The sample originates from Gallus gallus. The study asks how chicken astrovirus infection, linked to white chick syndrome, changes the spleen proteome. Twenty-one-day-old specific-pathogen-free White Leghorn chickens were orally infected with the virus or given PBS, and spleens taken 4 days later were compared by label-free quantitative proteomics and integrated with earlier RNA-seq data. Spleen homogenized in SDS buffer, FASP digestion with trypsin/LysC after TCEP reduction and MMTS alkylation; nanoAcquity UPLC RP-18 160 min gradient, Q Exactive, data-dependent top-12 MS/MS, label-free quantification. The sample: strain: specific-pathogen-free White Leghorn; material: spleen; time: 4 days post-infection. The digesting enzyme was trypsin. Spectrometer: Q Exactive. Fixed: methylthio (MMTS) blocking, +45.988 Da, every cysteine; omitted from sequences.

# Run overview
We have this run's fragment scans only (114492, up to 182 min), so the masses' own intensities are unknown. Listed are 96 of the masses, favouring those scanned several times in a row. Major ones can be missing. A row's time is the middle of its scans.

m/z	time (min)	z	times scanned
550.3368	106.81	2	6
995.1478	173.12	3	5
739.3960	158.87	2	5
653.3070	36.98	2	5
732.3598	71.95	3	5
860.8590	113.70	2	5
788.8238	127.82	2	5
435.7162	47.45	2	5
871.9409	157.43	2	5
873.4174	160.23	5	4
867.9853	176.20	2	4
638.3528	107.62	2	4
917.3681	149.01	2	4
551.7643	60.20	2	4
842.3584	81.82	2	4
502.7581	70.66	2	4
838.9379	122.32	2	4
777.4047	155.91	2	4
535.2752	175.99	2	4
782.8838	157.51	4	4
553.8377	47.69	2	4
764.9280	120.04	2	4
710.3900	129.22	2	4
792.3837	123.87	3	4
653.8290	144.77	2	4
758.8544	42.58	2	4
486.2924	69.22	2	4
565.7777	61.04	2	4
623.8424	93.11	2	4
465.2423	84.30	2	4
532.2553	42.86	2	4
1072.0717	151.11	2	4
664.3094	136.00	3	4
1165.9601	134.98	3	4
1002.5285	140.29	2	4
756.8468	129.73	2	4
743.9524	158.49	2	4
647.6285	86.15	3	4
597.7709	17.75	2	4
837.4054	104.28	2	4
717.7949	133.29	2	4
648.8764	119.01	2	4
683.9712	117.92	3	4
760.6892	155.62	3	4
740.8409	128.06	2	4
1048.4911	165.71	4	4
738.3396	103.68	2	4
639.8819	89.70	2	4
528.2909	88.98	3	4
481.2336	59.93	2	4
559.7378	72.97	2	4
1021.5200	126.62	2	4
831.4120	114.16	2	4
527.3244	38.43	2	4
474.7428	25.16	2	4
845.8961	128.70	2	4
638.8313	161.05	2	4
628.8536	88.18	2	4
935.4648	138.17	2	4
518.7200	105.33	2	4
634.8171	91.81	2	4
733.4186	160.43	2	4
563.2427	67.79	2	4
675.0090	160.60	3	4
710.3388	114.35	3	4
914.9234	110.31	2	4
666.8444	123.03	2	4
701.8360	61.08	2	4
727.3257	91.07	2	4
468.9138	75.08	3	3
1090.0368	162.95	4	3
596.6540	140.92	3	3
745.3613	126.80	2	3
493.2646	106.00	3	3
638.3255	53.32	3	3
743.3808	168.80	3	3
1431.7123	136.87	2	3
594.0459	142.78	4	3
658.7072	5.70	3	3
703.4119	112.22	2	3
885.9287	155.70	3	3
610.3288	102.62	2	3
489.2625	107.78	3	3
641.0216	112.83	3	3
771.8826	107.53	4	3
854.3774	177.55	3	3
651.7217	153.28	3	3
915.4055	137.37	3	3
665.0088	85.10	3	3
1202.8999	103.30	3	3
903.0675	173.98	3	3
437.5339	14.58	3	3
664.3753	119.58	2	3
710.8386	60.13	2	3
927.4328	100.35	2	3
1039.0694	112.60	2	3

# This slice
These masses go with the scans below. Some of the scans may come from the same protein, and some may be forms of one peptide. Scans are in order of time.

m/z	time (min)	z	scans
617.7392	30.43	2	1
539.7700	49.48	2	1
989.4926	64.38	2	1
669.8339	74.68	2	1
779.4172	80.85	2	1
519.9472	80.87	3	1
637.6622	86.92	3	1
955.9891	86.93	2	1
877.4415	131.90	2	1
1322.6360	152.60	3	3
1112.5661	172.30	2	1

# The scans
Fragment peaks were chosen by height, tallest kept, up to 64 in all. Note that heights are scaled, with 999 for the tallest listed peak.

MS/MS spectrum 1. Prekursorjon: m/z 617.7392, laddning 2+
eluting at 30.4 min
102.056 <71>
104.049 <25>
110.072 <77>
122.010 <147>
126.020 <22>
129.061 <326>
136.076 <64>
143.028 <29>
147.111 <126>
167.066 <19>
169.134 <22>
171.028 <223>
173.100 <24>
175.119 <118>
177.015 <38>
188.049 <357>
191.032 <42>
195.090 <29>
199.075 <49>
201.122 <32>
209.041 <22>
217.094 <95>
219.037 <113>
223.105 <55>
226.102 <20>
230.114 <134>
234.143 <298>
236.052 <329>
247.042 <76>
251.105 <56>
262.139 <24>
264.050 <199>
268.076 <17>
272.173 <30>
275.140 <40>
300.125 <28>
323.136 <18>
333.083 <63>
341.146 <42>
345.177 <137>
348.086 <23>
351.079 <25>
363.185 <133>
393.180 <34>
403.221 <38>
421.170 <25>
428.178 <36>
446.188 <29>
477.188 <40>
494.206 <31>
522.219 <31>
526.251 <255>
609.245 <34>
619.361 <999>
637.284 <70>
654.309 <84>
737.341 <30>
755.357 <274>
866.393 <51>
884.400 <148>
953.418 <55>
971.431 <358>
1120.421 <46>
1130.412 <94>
Best match: NCSETQYESK
How sure: 99%
Other candidates: -
Protein: 14-3-3 protein gamma (YWHAG, Q5F3W6)
Annotated peaks:
102.056 <71> <imm. E>
104.049 <25> <none>
110.072 <77> <none>
122.010 <147> <none>
126.020 <22> <none>
129.061 <326> <none>
136.076 <64> <imm. Y>
143.028 <29> <none>
147.111 <126> <y1>
167.066 <19> <none>
169.134 <22> <none>
171.028 <223> <none>
173.100 <24> <none>
175.119 <118> <none>
177.015 <38> <none>
188.049 <357> <none>
191.032 <42> <none>
195.090 <29> <none>
199.075 <49> <none>
201.122 <32> <none>
209.041 <22> <none>
217.094 <95> <none>
219.037 <113> <none>
223.105 <55> <none>
226.102 <20> <none>
230.114 <134> <int. TQ>
234.143 <298> <y2>
236.052 <329> <a2>
247.042 <76> <none>
251.105 <56> <none>
262.139 <24> <none>
264.050 <199> <b2>
268.076 <17> <none>
272.173 <30> <none>
275.140 <40> <none>
300.125 <28> <none>
323.136 <18> <none>
333.083 <63> <none>
341.146 <42> <none>
345.177 <137> <y3-H2O>
348.086 <23> <none>
351.079 <25> <b3>
363.185 <133> <y3>
393.180 <34> <int. TQY>
403.221 <38> <none>
421.170 <25> <int. QYE>
428.178 <36> <none>
446.188 <29> <int. SETQ>
477.188 <40> <none>
494.206 <31> <none>
522.219 <31> <int. ETQY>
526.251 <255> <y4>
609.245 <34> <none>
619.361 <999> <none>
637.284 <70> <y5-NH3>
654.309 <84> <y5>
737.341 <30> <y6-H2O>
755.357 <274> <y6>
866.393 <51> <y7-H2O>
884.400 <148> <y7>
953.418 <55> <y8-H2O>
971.431 <358> <y8>
1120.421 <46> <y9>
1130.412 <94> <none>

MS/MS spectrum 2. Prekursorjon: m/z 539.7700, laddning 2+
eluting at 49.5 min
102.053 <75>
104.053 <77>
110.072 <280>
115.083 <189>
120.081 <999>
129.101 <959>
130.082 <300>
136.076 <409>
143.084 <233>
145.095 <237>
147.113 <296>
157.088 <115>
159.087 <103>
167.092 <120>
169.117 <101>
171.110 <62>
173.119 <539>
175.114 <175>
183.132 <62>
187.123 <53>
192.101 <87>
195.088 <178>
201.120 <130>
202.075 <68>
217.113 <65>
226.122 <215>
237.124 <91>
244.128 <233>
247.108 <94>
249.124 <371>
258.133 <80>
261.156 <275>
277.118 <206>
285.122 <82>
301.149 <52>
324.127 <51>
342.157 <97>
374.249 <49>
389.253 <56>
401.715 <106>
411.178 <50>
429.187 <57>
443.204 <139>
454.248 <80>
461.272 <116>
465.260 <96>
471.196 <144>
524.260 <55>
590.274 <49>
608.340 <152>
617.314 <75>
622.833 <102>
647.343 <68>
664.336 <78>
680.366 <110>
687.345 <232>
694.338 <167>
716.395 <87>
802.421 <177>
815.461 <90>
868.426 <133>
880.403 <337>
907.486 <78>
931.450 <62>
Best match: FEGHFSINK
How sure: 99%
Other candidates: -
Protein: Endoplasmic reticulum-Golgi intermediate compartment protein (ERGIC1, A0A8V0Y256)
Annotated peaks:
102.053 <75> <none>
104.053 <77> <none>
110.072 <280> <imm. H>
115.083 <189> <none>
120.081 <999> <imm. F>
129.101 <959> <y1-H2O>
130.082 <300> <none>
136.076 <409> <none>
143.084 <233> <none>
145.095 <237> <none>
147.113 <296> <y1>
157.088 <115> <none>
159.087 <103> <none>
167.092 <120> <none>
169.117 <101> <none>
171.110 <62> <none>
173.119 <539> <none>
175.114 <175> <none>
183.132 <62> <none>
187.123 <53> <none>
192.101 <87> <none>
195.088 <178> <none>
201.120 <130> <none>
202.075 <68> <none>
217.113 <65> <none>
226.122 <215> <none>
237.124 <91> <none>
244.128 <233> <y2-NH3>
247.108 <94> <none>
249.124 <371> <a2>
258.133 <80> <none>
261.156 <275> <y2>
277.118 <206> <b2>
285.122 <82> <none>
301.149 <52> <none>
324.127 <51> <none>
342.157 <97> <int. GHF>
374.249 <49> <none>
389.253 <56> <none>
401.715 <106> <y7(2+)>
411.178 <50> <none>
429.187 <57> <int. GHFS>
443.204 <139> <a4>
454.248 <80> <none>
461.272 <116> <y4>
465.260 <96> <none>
471.196 <144> <b4>
524.260 <55> <none>
590.274 <49> <none>
608.340 <152> <y5>
617.314 <75> <none>
622.833 <102> <none>
647.343 <68> <none>
664.336 <78> <none>
680.366 <110> <none>
687.345 <232> <none>
694.338 <167> <none>
716.395 <87> <none>
802.421 <177> <y7>
815.461 <90> <none>
868.426 <133> <none>
880.403 <337> <none>
907.486 <78> <none>
931.450 <62> <none>

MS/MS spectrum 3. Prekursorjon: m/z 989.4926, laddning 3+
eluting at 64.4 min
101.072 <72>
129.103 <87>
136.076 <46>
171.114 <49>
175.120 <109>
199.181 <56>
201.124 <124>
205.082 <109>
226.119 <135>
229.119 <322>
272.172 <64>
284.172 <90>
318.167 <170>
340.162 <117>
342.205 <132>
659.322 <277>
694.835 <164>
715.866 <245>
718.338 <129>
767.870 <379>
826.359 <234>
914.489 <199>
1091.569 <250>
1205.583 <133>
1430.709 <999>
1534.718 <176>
Best match: VPGNFHVSTHSATAQPQNPDMTHIIHK via the M+2 peak
How sure: 60%
Other candidates: -
Protein: Endoplasmic reticulum-Golgi intermediate compartment protein (ERGIC1, A0A8V0Y256), if the peptide is right
Annotated peaks:
101.072 <72> <imm. Q>
129.103 <87> <y1-H2O>
136.076 <46> <none>
171.114 <49> <none>
175.120 <109> <none>
199.181 <56> <none>
201.124 <124> <none>
205.082 <109> <none>
226.119 <135> <int. QP>
229.119 <322> <none>
272.172 <64> <none>
284.172 <90> <y2>
318.167 <170> <none>
340.162 <117> <int. PQN>
342.205 <132> <none>
659.322 <277> <b13-H2O(2+)>
694.835 <164> <b14-H2O(2+)>
715.866 <245> <y12(2+)>
718.338 <129> <none>
767.870 <379> <b15(2+)>
826.359 <234> <none>
914.489 <199> <none>
1091.569 <250> <y9>
1205.583 <133> <none>
1430.709 <999> <y12>
1534.718 <176> <b15>

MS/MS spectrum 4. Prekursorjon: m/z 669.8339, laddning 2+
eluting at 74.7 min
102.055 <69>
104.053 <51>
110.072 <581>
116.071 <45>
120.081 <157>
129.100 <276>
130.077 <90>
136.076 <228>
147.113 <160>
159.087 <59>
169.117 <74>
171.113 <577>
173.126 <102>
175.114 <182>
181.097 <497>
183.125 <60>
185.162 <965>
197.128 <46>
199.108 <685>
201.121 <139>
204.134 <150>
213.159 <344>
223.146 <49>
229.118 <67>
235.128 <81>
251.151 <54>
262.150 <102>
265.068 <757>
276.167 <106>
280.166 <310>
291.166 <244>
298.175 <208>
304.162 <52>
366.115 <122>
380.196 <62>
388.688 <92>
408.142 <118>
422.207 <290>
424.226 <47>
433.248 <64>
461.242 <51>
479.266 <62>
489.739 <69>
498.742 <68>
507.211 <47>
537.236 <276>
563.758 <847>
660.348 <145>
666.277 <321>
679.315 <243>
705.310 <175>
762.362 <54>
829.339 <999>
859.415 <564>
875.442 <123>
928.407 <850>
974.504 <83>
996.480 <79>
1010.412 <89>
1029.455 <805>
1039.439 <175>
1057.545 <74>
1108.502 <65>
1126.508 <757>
Best match: IVPTVYEDMSGK
How sure: 99%
Other candidates: -
Protein: Endoplasmic reticulum-Golgi intermediate compartment protein (ERGIC1, A0A8V0Y256)
Annotated peaks:
102.055 <69> <imm. E>
104.053 <51> <imm. M>
110.072 <581> <none>
116.071 <45> <none>
120.081 <157> <none>
129.100 <276> <none>
130.077 <90> <none>
136.076 <228> <imm. Y>
147.113 <160> <y1>
159.087 <59> <none>
169.117 <74> <none>
171.113 <577> <int. PT-CO>
173.126 <102> <none>
175.114 <182> <none>
181.097 <497> <int. PT-H2O>
183.125 <60> <none>
185.162 <965> <a2>
197.128 <46> <int. VP>
199.108 <685> <int. PT>
201.121 <139> <none>
204.134 <150> <y2>
213.159 <344> <b2>
223.146 <49> <none>
229.118 <67> <none>
235.128 <81> <none>
251.151 <54> <none>
262.150 <102> <none>
265.068 <757> <none>
276.167 <106> <none>
280.166 <310> <int. VPT-H2O>
291.166 <244> <y3>
298.175 <208> <int. VPT>
304.162 <52> <none>
366.115 <122> <none>
380.196 <62> <none>
388.688 <92> <none>
408.142 <118> <int. YED>
422.207 <290> <y4>
424.226 <47> <none>
433.248 <64> <none>
461.242 <51> <int. PTVY>
479.266 <62> <none>
489.739 <69> <none>
498.742 <68> <none>
507.211 <47> <int. VYED>
537.236 <276> <y5>
563.758 <847> <y10(2+)>
660.348 <145> <none>
666.277 <321> <y6>
679.315 <243> <none>
705.310 <175> <int. PTVYED>
762.362 <54> <none>
829.339 <999> <y7>
859.415 <564> <none>
875.442 <123> <none>
928.407 <850> <y8>
974.504 <83> <none>
996.480 <79> <none>
1010.412 <89> <none>
1029.455 <805> <y9>
1039.439 <175> <none>
1057.545 <74> <none>
1108.502 <65> <y10-H2O>
1126.508 <757> <y10>

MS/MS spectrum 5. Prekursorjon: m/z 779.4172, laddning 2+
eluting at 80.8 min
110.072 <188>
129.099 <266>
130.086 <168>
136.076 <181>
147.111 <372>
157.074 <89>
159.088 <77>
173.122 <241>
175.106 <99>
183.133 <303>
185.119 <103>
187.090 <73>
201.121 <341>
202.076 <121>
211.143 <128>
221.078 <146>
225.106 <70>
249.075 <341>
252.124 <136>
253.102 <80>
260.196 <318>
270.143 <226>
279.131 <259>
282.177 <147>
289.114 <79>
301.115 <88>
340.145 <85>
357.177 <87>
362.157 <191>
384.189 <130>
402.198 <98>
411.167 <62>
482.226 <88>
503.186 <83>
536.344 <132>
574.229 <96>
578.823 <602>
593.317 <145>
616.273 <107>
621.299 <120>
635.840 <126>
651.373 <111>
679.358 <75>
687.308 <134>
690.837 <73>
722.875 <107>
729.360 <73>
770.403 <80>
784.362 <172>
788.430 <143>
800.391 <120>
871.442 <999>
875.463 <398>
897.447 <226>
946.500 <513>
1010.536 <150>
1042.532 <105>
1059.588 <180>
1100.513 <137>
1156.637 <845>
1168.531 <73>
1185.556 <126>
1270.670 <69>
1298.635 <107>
Best match: LSSNPLASHDYILK
How sure: 99%
Other candidates: -
Protein: Endoplasmic reticulum-Golgi intermediate compartment protein (ERGIC1, A0A8V0Y256)
Annotated peaks:
110.072 <188> <imm. H>
129.099 <266> <none>
130.086 <168> <y1-NH3>
136.076 <181> <imm. Y>
147.111 <372> <y1>
157.074 <89> <none>
159.088 <77> <none>
173.122 <241> <none>
175.106 <99> <none>
183.133 <303> <none>
185.119 <103> <none>
187.090 <73> <none>
201.121 <341> <b2>
202.076 <121> <none>
211.143 <128> <int. PL>
221.078 <146> <none>
225.106 <70> <none>
249.075 <341> <none>
252.124 <136> <none>
253.102 <80> <none>
260.196 <318> <y2>
270.143 <226> <b3-H2O>
279.131 <259> <none>
282.177 <147> <none>
289.114 <79> <int. SSN>
301.115 <88> <none>
340.145 <85> <none>
357.177 <87> <none>
362.157 <191> <none>
384.189 <130> <b4-H2O>
402.198 <98> <b4>
411.167 <62> <none>
482.226 <88> <b5-NH3>
503.186 <83> <int. SHDY>
536.344 <132> <y4>
574.229 <96> <none>
578.823 <602> <y10(2+)>
593.317 <145> <none>
616.273 <107> <none>
621.299 <120> <int. PLASHD>
635.840 <126> <y11(2+)>
651.373 <111> <y5>
679.358 <75> <y12(2+)>
687.308 <134> <none>
690.837 <73> <none>
722.875 <107> <y13(2+)>
729.360 <73> <none>
770.403 <80> <b8>
784.362 <172> <none>
788.430 <143> <y6>
800.391 <120> <none>
871.442 <999> <none>
875.463 <398> <y7>
897.447 <226> <none>
946.500 <513> <y8>
1010.536 <150> <none>
1042.532 <105> <none>
1059.588 <180> <y9>
1100.513 <137> <none>
1156.637 <845> <y10>
1168.531 <73> <b11-NH3>
1185.556 <126> <b11>
1270.670 <69> <y11>
1298.635 <107> <b12>

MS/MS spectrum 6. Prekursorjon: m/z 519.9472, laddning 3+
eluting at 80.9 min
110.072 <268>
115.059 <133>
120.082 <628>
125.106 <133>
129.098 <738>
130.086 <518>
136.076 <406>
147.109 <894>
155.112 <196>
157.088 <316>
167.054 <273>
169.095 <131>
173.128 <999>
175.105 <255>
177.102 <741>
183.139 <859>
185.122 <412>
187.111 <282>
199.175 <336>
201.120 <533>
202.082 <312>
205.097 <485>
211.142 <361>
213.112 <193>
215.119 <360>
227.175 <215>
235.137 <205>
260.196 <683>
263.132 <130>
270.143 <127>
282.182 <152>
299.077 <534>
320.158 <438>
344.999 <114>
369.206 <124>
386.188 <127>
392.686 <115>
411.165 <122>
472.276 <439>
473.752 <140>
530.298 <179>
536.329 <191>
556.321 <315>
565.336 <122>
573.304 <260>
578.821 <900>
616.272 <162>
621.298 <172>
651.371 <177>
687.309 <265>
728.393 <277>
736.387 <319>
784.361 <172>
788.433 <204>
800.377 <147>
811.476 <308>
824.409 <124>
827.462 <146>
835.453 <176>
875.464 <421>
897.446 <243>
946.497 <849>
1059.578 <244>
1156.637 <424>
The same neutral mass as scan 5, at another charge and at about the same time. Recurring here: scan 5's y2, y5, y6, y7, y8, y9, y10 and y10(2+).
Best match: LSSNPLASHDYILK
How sure: 99%
Other candidates: -
Protein: Endoplasmic reticulum-Golgi intermediate compartment protein (ERGIC1, A0A8V0Y256)
Annotated peaks:
110.072 <268> <imm. H>
115.059 <133> <none>
120.082 <628> <none>
125.106 <133> <none>
129.098 <738> <none>
130.086 <518> <y1-NH3>
136.076 <406> <imm. Y>
147.109 <894> <none>
155.112 <196> <none>
157.088 <316> <none>
167.054 <273> <none>
169.095 <131> <none>
173.128 <999> <a2>
175.105 <255> <none>
177.102 <741> <none>
183.139 <859> <none>
185.122 <412> <none>
187.111 <282> <none>
199.175 <336> <none>
201.120 <533> <b2>
202.082 <312> <none>
205.097 <485> <none>
211.142 <361> <none>
213.112 <193> <none>
215.119 <360> <none>
227.175 <215> <none>
235.137 <205> <none>
260.196 <683> <y2>
263.132 <130> <none>
270.143 <127> <b3-H2O>
282.182 <152> <int. PLA>
299.077 <534> <none>
320.158 <438> <none>
344.999 <114> <none>
369.206 <124> <none>
386.188 <127> <none>
392.686 <115> <none>
411.165 <122> <int. ASHD>
472.276 <439> <none>
473.752 <140> <y8(2+)>
530.298 <179> <y9(2+)>
536.329 <191> <none>
556.321 <315> <none>
565.336 <122> <none>
573.304 <260> <none>
578.821 <900> <y10(2+)>
616.272 <162> <none>
621.298 <172> <int. PLASHD>
651.371 <177> <y5>
687.309 <265> <none>
728.393 <277> <none>
736.387 <319> <none>
784.361 <172> <none>
788.433 <204> <y6>
800.377 <147> <none>
811.476 <308> <none>
824.409 <124> <none>
827.462 <146> <none>
835.453 <176> <none>
875.464 <421> <y7>
897.446 <243> <none>
946.497 <849> <y8>
1059.578 <244> <y9>
1156.637 <424> <y10>

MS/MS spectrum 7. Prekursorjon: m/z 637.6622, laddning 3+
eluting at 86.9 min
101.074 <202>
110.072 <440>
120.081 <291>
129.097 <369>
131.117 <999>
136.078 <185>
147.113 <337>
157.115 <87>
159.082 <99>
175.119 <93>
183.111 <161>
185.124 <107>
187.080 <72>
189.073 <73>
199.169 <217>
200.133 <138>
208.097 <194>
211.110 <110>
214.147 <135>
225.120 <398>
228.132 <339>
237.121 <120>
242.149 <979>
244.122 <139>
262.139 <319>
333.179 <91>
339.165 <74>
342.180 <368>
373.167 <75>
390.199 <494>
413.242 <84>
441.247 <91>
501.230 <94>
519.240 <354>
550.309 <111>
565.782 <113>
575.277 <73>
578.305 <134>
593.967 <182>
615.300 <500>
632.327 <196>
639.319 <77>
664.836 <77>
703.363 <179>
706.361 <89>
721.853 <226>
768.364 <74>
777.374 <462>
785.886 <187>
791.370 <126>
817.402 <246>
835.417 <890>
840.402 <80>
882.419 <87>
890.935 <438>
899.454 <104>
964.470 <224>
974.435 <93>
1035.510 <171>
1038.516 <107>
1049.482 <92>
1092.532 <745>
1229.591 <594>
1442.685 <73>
Best match: LQVQNVHGAFNALEGADK
How sure: 99%
Other candidates: -
Protein: Endoplasmic reticulum-Golgi intermediate compartment protein (ERGIC1, A0A8V0Y256)
Annotated peaks:
101.074 <202> <none>
110.072 <440> <imm. H>
120.081 <291> <imm. F>
129.097 <369> <none>
131.117 <999> <none>
136.078 <185> <none>
147.113 <337> <y1>
157.115 <87> <none>
159.082 <99> <none>
175.119 <93> <none>
183.111 <161> <none>
185.124 <107> <none>
187.080 <72> <none>
189.073 <73> <none>
199.169 <217> <none>
200.133 <138> <none>
208.097 <194> <none>
211.110 <110> <none>
214.147 <135> <none>
225.120 <398> <b2-NH3>
228.132 <339> <int. QV>
237.121 <120> <none>
242.149 <979> <b2>
244.122 <139> <none>
262.139 <319> <y2>
333.179 <91> <y3>
339.165 <74> <none>
342.180 <368> <int. VQN>
373.167 <75> <y4-NH3>
390.199 <494> <y4>
413.242 <84> <none>
441.247 <91> <int. VQNV>
501.230 <94> <y5-H2O>
519.240 <354> <y5>
550.309 <111> <none>
565.782 <113> <none>
575.277 <73> <none>
578.305 <134> <none>
593.967 <182> <none>
615.300 <500> <y12(2+)>
632.327 <196> <y6>
639.319 <77> <none>
664.836 <77> <y13(2+)>
703.363 <179> <y7>
706.361 <89> <none>
721.853 <226> <y14(2+)>
768.364 <74> <none>
777.374 <462> <y15-NH3(2+)>
785.886 <187> <y15(2+)>
791.370 <126> <none>
817.402 <246> <y8>
835.417 <890> <y16(2+)>
840.402 <80> <none>
882.419 <87> <none>
890.935 <438> <y17-NH3(2+)>
899.454 <104> <y17(2+)>
964.470 <224> <y9>
974.435 <93> <none>
1035.510 <171> <y10>
1038.516 <107> <none>
1049.482 <92> <none>
1092.532 <745> <y11>
1229.591 <594> <y12>
1442.685 <73> <y14>

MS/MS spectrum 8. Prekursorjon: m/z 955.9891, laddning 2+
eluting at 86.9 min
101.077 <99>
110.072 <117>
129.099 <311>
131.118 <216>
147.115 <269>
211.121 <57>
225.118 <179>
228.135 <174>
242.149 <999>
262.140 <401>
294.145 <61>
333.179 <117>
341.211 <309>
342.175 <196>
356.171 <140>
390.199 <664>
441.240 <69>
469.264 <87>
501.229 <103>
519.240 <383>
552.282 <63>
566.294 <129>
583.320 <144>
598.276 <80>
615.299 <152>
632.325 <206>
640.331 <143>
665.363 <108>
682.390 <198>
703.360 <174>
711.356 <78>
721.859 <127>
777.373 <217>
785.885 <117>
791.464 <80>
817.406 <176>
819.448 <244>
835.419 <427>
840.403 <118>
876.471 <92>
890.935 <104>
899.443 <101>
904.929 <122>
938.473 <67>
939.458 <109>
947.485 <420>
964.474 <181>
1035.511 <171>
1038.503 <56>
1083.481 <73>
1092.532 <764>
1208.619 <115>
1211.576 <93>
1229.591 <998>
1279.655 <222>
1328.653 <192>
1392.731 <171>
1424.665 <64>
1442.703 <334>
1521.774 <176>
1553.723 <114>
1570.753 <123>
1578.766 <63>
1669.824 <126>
Same neutral mass as scan 7, at another charge and at about the same time. The peaks in common include that scan's y11, y12, y12(2+), y14, y14(2+), y15(2+), y16(2+) and y17(2+).
Best match: LQVQNVHGAFNALEGADK
How sure: 99%
Other candidates: -
Protein: Endoplasmic reticulum-Golgi intermediate compartment protein (ERGIC1, A0A8V0Y256)
Annotated peaks:
101.077 <99> <none>
110.072 <117> <imm. H>
129.099 <311> <none>
131.118 <216> <none>
147.115 <269> <y1>
211.121 <57> <none>
225.118 <179> <none>
228.135 <174> <int. QV>
242.149 <999> <b2>
262.140 <401> <y2>
294.145 <61> <none>
333.179 <117> <y3>
341.211 <309> <none>
342.175 <196> <int. VQN>
356.171 <140> <none>
390.199 <664> <y4>
441.240 <69> <none>
469.264 <87> <none>
501.229 <103> <y5-H2O>
519.240 <383> <y5>
552.282 <63> <none>
566.294 <129> <b5-NH3>
583.320 <144> <b5>
598.276 <80> <none>
615.299 <152> <y12(2+)>
632.325 <206> <y6>
640.331 <143> <b12(2+)>
665.363 <108> <b6-NH3>
682.390 <198> <b6>
703.360 <174> <y7>
711.356 <78> <none>
721.859 <127> <y14(2+)>
777.373 <217> <y15-NH3(2+)>
785.885 <117> <y15(2+)>
791.464 <80> <none>
817.406 <176> <y8>
819.448 <244> <b7>
835.419 <427> <y16(2+)>
840.403 <118> <none>
876.471 <92> <b8>
890.935 <104> <y17-NH3(2+)>
899.443 <101> <y17(2+)>
904.929 <122> <none>
938.473 <67> <none>
939.458 <109> <none>
947.485 <420> <prec-NH3(2+)>
964.474 <181> <y9>
1035.511 <171> <y10>
1038.503 <56> <none>
1083.481 <73> <none>
1092.532 <764> <y11>
1208.619 <115> <b11>
1211.576 <93> <y12-H2O>
1229.591 <998> <y12>
1279.655 <222> <b12>
1328.653 <192> <y13>
1392.731 <171> <b13>
1424.665 <64> <none>
1442.703 <334> <y14>
1521.774 <176> <b14>
1553.723 <114> <y15-NH3>
1570.753 <123> <y15>
1578.766 <63> <none>
1669.824 <126> <y16>

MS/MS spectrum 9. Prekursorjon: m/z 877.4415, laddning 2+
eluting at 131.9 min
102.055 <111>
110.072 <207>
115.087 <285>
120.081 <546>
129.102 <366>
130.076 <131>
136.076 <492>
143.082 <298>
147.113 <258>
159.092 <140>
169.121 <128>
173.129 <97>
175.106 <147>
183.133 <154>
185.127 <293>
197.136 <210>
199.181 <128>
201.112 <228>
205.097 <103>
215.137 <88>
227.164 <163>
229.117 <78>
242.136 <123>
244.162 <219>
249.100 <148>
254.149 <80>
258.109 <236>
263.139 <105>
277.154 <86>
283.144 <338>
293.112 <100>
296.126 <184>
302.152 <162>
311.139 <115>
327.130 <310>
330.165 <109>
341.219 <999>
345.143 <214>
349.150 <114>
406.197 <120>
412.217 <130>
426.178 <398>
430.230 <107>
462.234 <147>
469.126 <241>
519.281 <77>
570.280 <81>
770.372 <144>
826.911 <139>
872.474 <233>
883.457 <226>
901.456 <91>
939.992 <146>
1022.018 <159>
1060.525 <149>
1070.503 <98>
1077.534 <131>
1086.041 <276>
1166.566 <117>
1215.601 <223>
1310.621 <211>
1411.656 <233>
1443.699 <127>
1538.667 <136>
Best match: unknown

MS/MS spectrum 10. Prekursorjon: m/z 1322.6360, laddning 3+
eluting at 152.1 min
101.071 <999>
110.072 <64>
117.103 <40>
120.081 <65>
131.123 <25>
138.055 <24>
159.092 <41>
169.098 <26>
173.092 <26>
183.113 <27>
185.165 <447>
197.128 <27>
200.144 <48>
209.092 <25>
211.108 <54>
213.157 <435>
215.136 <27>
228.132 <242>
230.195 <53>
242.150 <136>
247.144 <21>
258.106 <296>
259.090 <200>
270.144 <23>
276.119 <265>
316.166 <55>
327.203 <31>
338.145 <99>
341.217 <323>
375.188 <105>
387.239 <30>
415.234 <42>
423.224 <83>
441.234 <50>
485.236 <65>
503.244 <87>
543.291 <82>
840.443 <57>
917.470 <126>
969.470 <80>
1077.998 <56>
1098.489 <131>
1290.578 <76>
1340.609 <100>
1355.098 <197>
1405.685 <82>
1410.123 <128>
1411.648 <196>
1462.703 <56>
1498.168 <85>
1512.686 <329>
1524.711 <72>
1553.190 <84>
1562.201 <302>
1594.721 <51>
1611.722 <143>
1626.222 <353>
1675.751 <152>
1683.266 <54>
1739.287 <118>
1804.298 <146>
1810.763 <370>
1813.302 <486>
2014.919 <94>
Best match: VLQPELTATNIEWIHGCPPPYHTFEEPAFVQVQE
How sure: 60%
Other candidates: -
Protein: Cytochrome c oxidase subunit 1 (MT-CO1, P18943), if the peptide is right
Annotated peaks:
101.071 <999> <imm. Q>
110.072 <64> <imm. H>
117.103 <40> <none>
120.081 <65> <imm. F>
131.123 <25> <none>
138.055 <24> <none>
159.092 <41> <imm. W>
169.098 <26> <none>
173.092 <26> <none>
183.113 <27> <none>
185.165 <447> <a2>
197.128 <27> <none>
200.144 <48> <none>
209.092 <25> <none>
211.108 <54> <none>
213.157 <435> <b2>
215.136 <27> <none>
228.132 <242> <none>
230.195 <53> <none>
242.150 <136> <none>
247.144 <21> <none>
258.106 <296> <y2-H2O>
259.090 <200> <y2-NH3>
270.144 <23> <none>
276.119 <265> <y2>
316.166 <55> <int. PAF>
327.203 <31> <int. VQV>
338.145 <99> <none>
341.217 <323> <b3>
375.188 <105> <y3>
387.239 <30> <none>
415.234 <42> <int. PAFV>
423.224 <83> <none>
441.234 <50> <int. PELT>
485.236 <65> <y4-H2O>
503.244 <87> <y4>
543.291 <82> <int. PAFVQ>
840.443 <57> <none>
917.470 <126> <y8>
969.470 <80> <none>
1077.998 <56> <none>
1098.489 <131> <none>
1290.578 <76> <none>
1340.609 <100> <none>
1355.098 <197> <none>
1405.685 <82> <y12-H2O>
1410.123 <128> <none>
1411.648 <196> <none>
1462.703 <56> <none>
1498.168 <85> <y25-H2O(2+)>
1512.686 <329> <none>
1524.711 <72> <none>
1553.190 <84> <none>
1562.201 <302> <none>
1594.721 <51> <none>
1611.722 <143> <none>
1626.222 <353> <none>
1675.751 <152> <none>
1683.266 <54> <none>
1739.287 <118> <none>
1804.298 <146> <none>
1810.763 <370> <none>
1813.302 <486> <none>
2014.919 <94> <y17>

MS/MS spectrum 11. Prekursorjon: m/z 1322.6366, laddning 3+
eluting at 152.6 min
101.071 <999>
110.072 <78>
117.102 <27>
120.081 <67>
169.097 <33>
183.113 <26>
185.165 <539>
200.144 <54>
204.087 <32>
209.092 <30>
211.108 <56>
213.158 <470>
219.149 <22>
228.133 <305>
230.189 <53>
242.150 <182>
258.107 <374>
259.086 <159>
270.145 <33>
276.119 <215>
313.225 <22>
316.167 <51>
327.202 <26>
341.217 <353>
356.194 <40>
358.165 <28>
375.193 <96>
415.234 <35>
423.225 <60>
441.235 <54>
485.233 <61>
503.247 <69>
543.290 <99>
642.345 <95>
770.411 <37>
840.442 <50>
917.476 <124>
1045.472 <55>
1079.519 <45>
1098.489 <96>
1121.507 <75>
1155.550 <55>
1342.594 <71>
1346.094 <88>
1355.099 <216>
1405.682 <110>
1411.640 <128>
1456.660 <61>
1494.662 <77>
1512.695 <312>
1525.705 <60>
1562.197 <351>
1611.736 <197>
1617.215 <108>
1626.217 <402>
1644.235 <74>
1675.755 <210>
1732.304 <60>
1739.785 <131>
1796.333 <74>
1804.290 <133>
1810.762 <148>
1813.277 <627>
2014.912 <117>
Best match: VLQPELTATNIEWIHGCPPPYHTFEEPAFVQVQE
How sure: 60%
Other candidates: -
Protein: Cytochrome c oxidase subunit 1 (MT-CO1, P18943), if the peptide is right
Annotated peaks:
101.071 <999> <imm. Q>
110.072 <78> <imm. H>
117.102 <27> <none>
120.081 <67> <imm. F>
169.097 <33> <none>
183.113 <26> <none>
185.165 <539> <a2>
200.144 <54> <none>
204.087 <32> <none>
209.092 <30> <none>
211.108 <56> <none>
213.158 <470> <b2>
219.149 <22> <none>
228.133 <305> <none>
230.189 <53> <none>
242.150 <182> <none>
258.107 <374> <y2-H2O>
259.086 <159> <none>
270.145 <33> <none>
276.119 <215> <y2>
313.225 <22> <a3>
316.167 <51> <int. PAF>
327.202 <26> <int. VQV>
341.217 <353> <b3>
356.194 <40> <int. QVQ>
358.165 <28> <y3-NH3>
375.193 <96> <y3>
415.234 <35> <int. PAFV>
423.225 <60> <none>
441.235 <54> <int. PELT>
485.233 <61> <y4-H2O>
503.247 <69> <y4>
543.290 <99> <int. PAFVQ>
642.345 <95> <none>
770.411 <37> <none>
840.442 <50> <none>
917.476 <124> <y8>
1045.472 <55> <none>
1079.519 <45> <none>
1098.489 <96> <none>
1121.507 <75> <none>
1155.550 <55> <none>
1342.594 <71> <none>
1346.094 <88> <none>
1355.099 <216> <none>
1405.682 <110> <y12-H2O>
1411.640 <128> <none>
1456.660 <61> <none>
1494.662 <77> <none>
1512.695 <312> <none>
1525.705 <60> <none>
1562.197 <351> <none>
1611.736 <197> <none>
1617.215 <108> <none>
1626.217 <402> <none>
1644.235 <74> <none>
1675.755 <210> <none>
1732.304 <60> <b30(2+)>
1739.785 <131> <none>
1796.333 <74> <b31(2+)>
1804.290 <133> <none>
1810.762 <148> <none>
1813.277 <627> <none>
2014.912 <117> <none>

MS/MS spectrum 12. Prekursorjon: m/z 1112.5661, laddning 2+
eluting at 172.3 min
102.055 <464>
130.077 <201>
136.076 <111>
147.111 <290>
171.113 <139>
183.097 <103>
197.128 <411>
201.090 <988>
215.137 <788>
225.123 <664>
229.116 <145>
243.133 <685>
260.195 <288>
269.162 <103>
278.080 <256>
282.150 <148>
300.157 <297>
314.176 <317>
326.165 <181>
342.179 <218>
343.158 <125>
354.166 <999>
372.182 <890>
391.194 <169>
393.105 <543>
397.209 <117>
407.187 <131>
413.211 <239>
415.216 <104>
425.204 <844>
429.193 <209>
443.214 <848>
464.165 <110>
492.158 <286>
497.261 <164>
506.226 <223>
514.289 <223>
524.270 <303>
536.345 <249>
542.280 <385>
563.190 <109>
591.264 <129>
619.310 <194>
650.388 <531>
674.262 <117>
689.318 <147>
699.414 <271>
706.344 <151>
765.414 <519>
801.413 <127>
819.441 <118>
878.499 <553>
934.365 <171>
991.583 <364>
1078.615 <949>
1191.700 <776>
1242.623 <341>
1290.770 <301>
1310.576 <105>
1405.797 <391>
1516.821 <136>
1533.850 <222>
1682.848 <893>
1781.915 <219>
Best match: ELEAVCQDVLSLLDNYLIK
How sure: 99%
Other candidates: -
Protein: a variant or close relative of 14-3-3 protein gamma (YWHAG, Q5F3W6)
Annotated peaks:
102.055 <464> <a1>
130.077 <201> <none>
136.076 <111> <imm. Y>
147.111 <290> <y1>
171.113 <139> <int. AV>
183.097 <103> <none>
197.128 <411> <none>
201.090 <988> <none>
215.137 <788> <a2>
225.123 <664> <b2-H2O>
229.116 <145> <none>
243.133 <685> <b2>
260.195 <288> <y2>
269.162 <103> <none>
278.080 <256> <none>
282.150 <148> <none>
300.157 <297> <int. EAV>
314.176 <317> <none>
326.165 <181> <none>
342.179 <218> <none>
343.158 <125> <int. QDV>
354.166 <999> <b3-H2O>
372.182 <890> <b3>
391.194 <169> <none>
393.105 <543> <none>
397.209 <117> <none>
407.187 <131> <none>
413.211 <239> <none>
415.216 <104> <a4>
425.204 <844> <b4-H2O>
429.193 <209> <none>
443.214 <848> <b4>
464.165 <110> <none>
492.158 <286> <int. VCQD>
497.261 <164> <none>
506.226 <223> <int. LDNY>
514.289 <223> <a5>
524.270 <303> <b5-H2O>
536.345 <249> <y4>
542.280 <385> <b5>
563.190 <109> <none>
591.264 <129> <none>
619.310 <194> <none>
650.388 <531> <y5>
674.262 <117> <none>
689.318 <147> <none>
699.414 <271> <none>
706.344 <151> <none>
765.414 <519> <y6>
801.413 <127> <none>
819.441 <118> <none>
878.499 <553> <y7>
934.365 <171> <b8>
991.583 <364> <y8>
1078.615 <949> <y9>
1191.700 <776> <y10>
1242.623 <341> <none>
1290.770 <301> <y11>
1310.576 <105> <none>
1405.797 <391> <y12>
1516.821 <136> <y13-NH3>
1533.850 <222> <y13>
1682.848 <893> <y14>
1781.915 <219> <y15>

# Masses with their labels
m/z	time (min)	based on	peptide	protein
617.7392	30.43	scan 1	NCSETQYESK	YWHAG
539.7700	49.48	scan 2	FEGHFSINK	ERGIC1
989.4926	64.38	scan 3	VPGNFHVSTHSATAQPQNPDMTHIIHK via the M+2 peak (uncertain)	ERGIC1, if the peptide is right
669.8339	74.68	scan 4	IVPTVYEDMSGK	ERGIC1
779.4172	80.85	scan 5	LSSNPLASHDYILK	ERGIC1
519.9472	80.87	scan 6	LSSNPLASHDYILK	ERGIC1
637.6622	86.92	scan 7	LQVQNVHGAFNALEGADK	ERGIC1
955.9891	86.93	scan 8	LQVQNVHGAFNALEGADK	ERGIC1
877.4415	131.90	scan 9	unknown	-
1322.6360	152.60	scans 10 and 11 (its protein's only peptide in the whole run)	VLQPELTATNIEWIHGCPPPYHTFEEPAFVQVQE (uncertain)	MT-CO1, if the peptide is right (rests on one peptide)
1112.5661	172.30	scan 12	ELEAVCQDVLSLLDNYLIK	a variant or close relative of YWHAG

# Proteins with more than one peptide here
- Scans 1 and 12: 2 peptides of 14-3-3 protein gamma (YWHAG, Q5F3W6) or of its close relatives.
- Scans 2, 4, 5, 6, 7 and 8: 4 peptides of Endoplasmic reticulum-Golgi intermediate compartment protein (ERGIC1, A0A8V0Y256). These scans cover residues 111-119 and 153-196 of its 284 residues. Scan 3 may belong here too.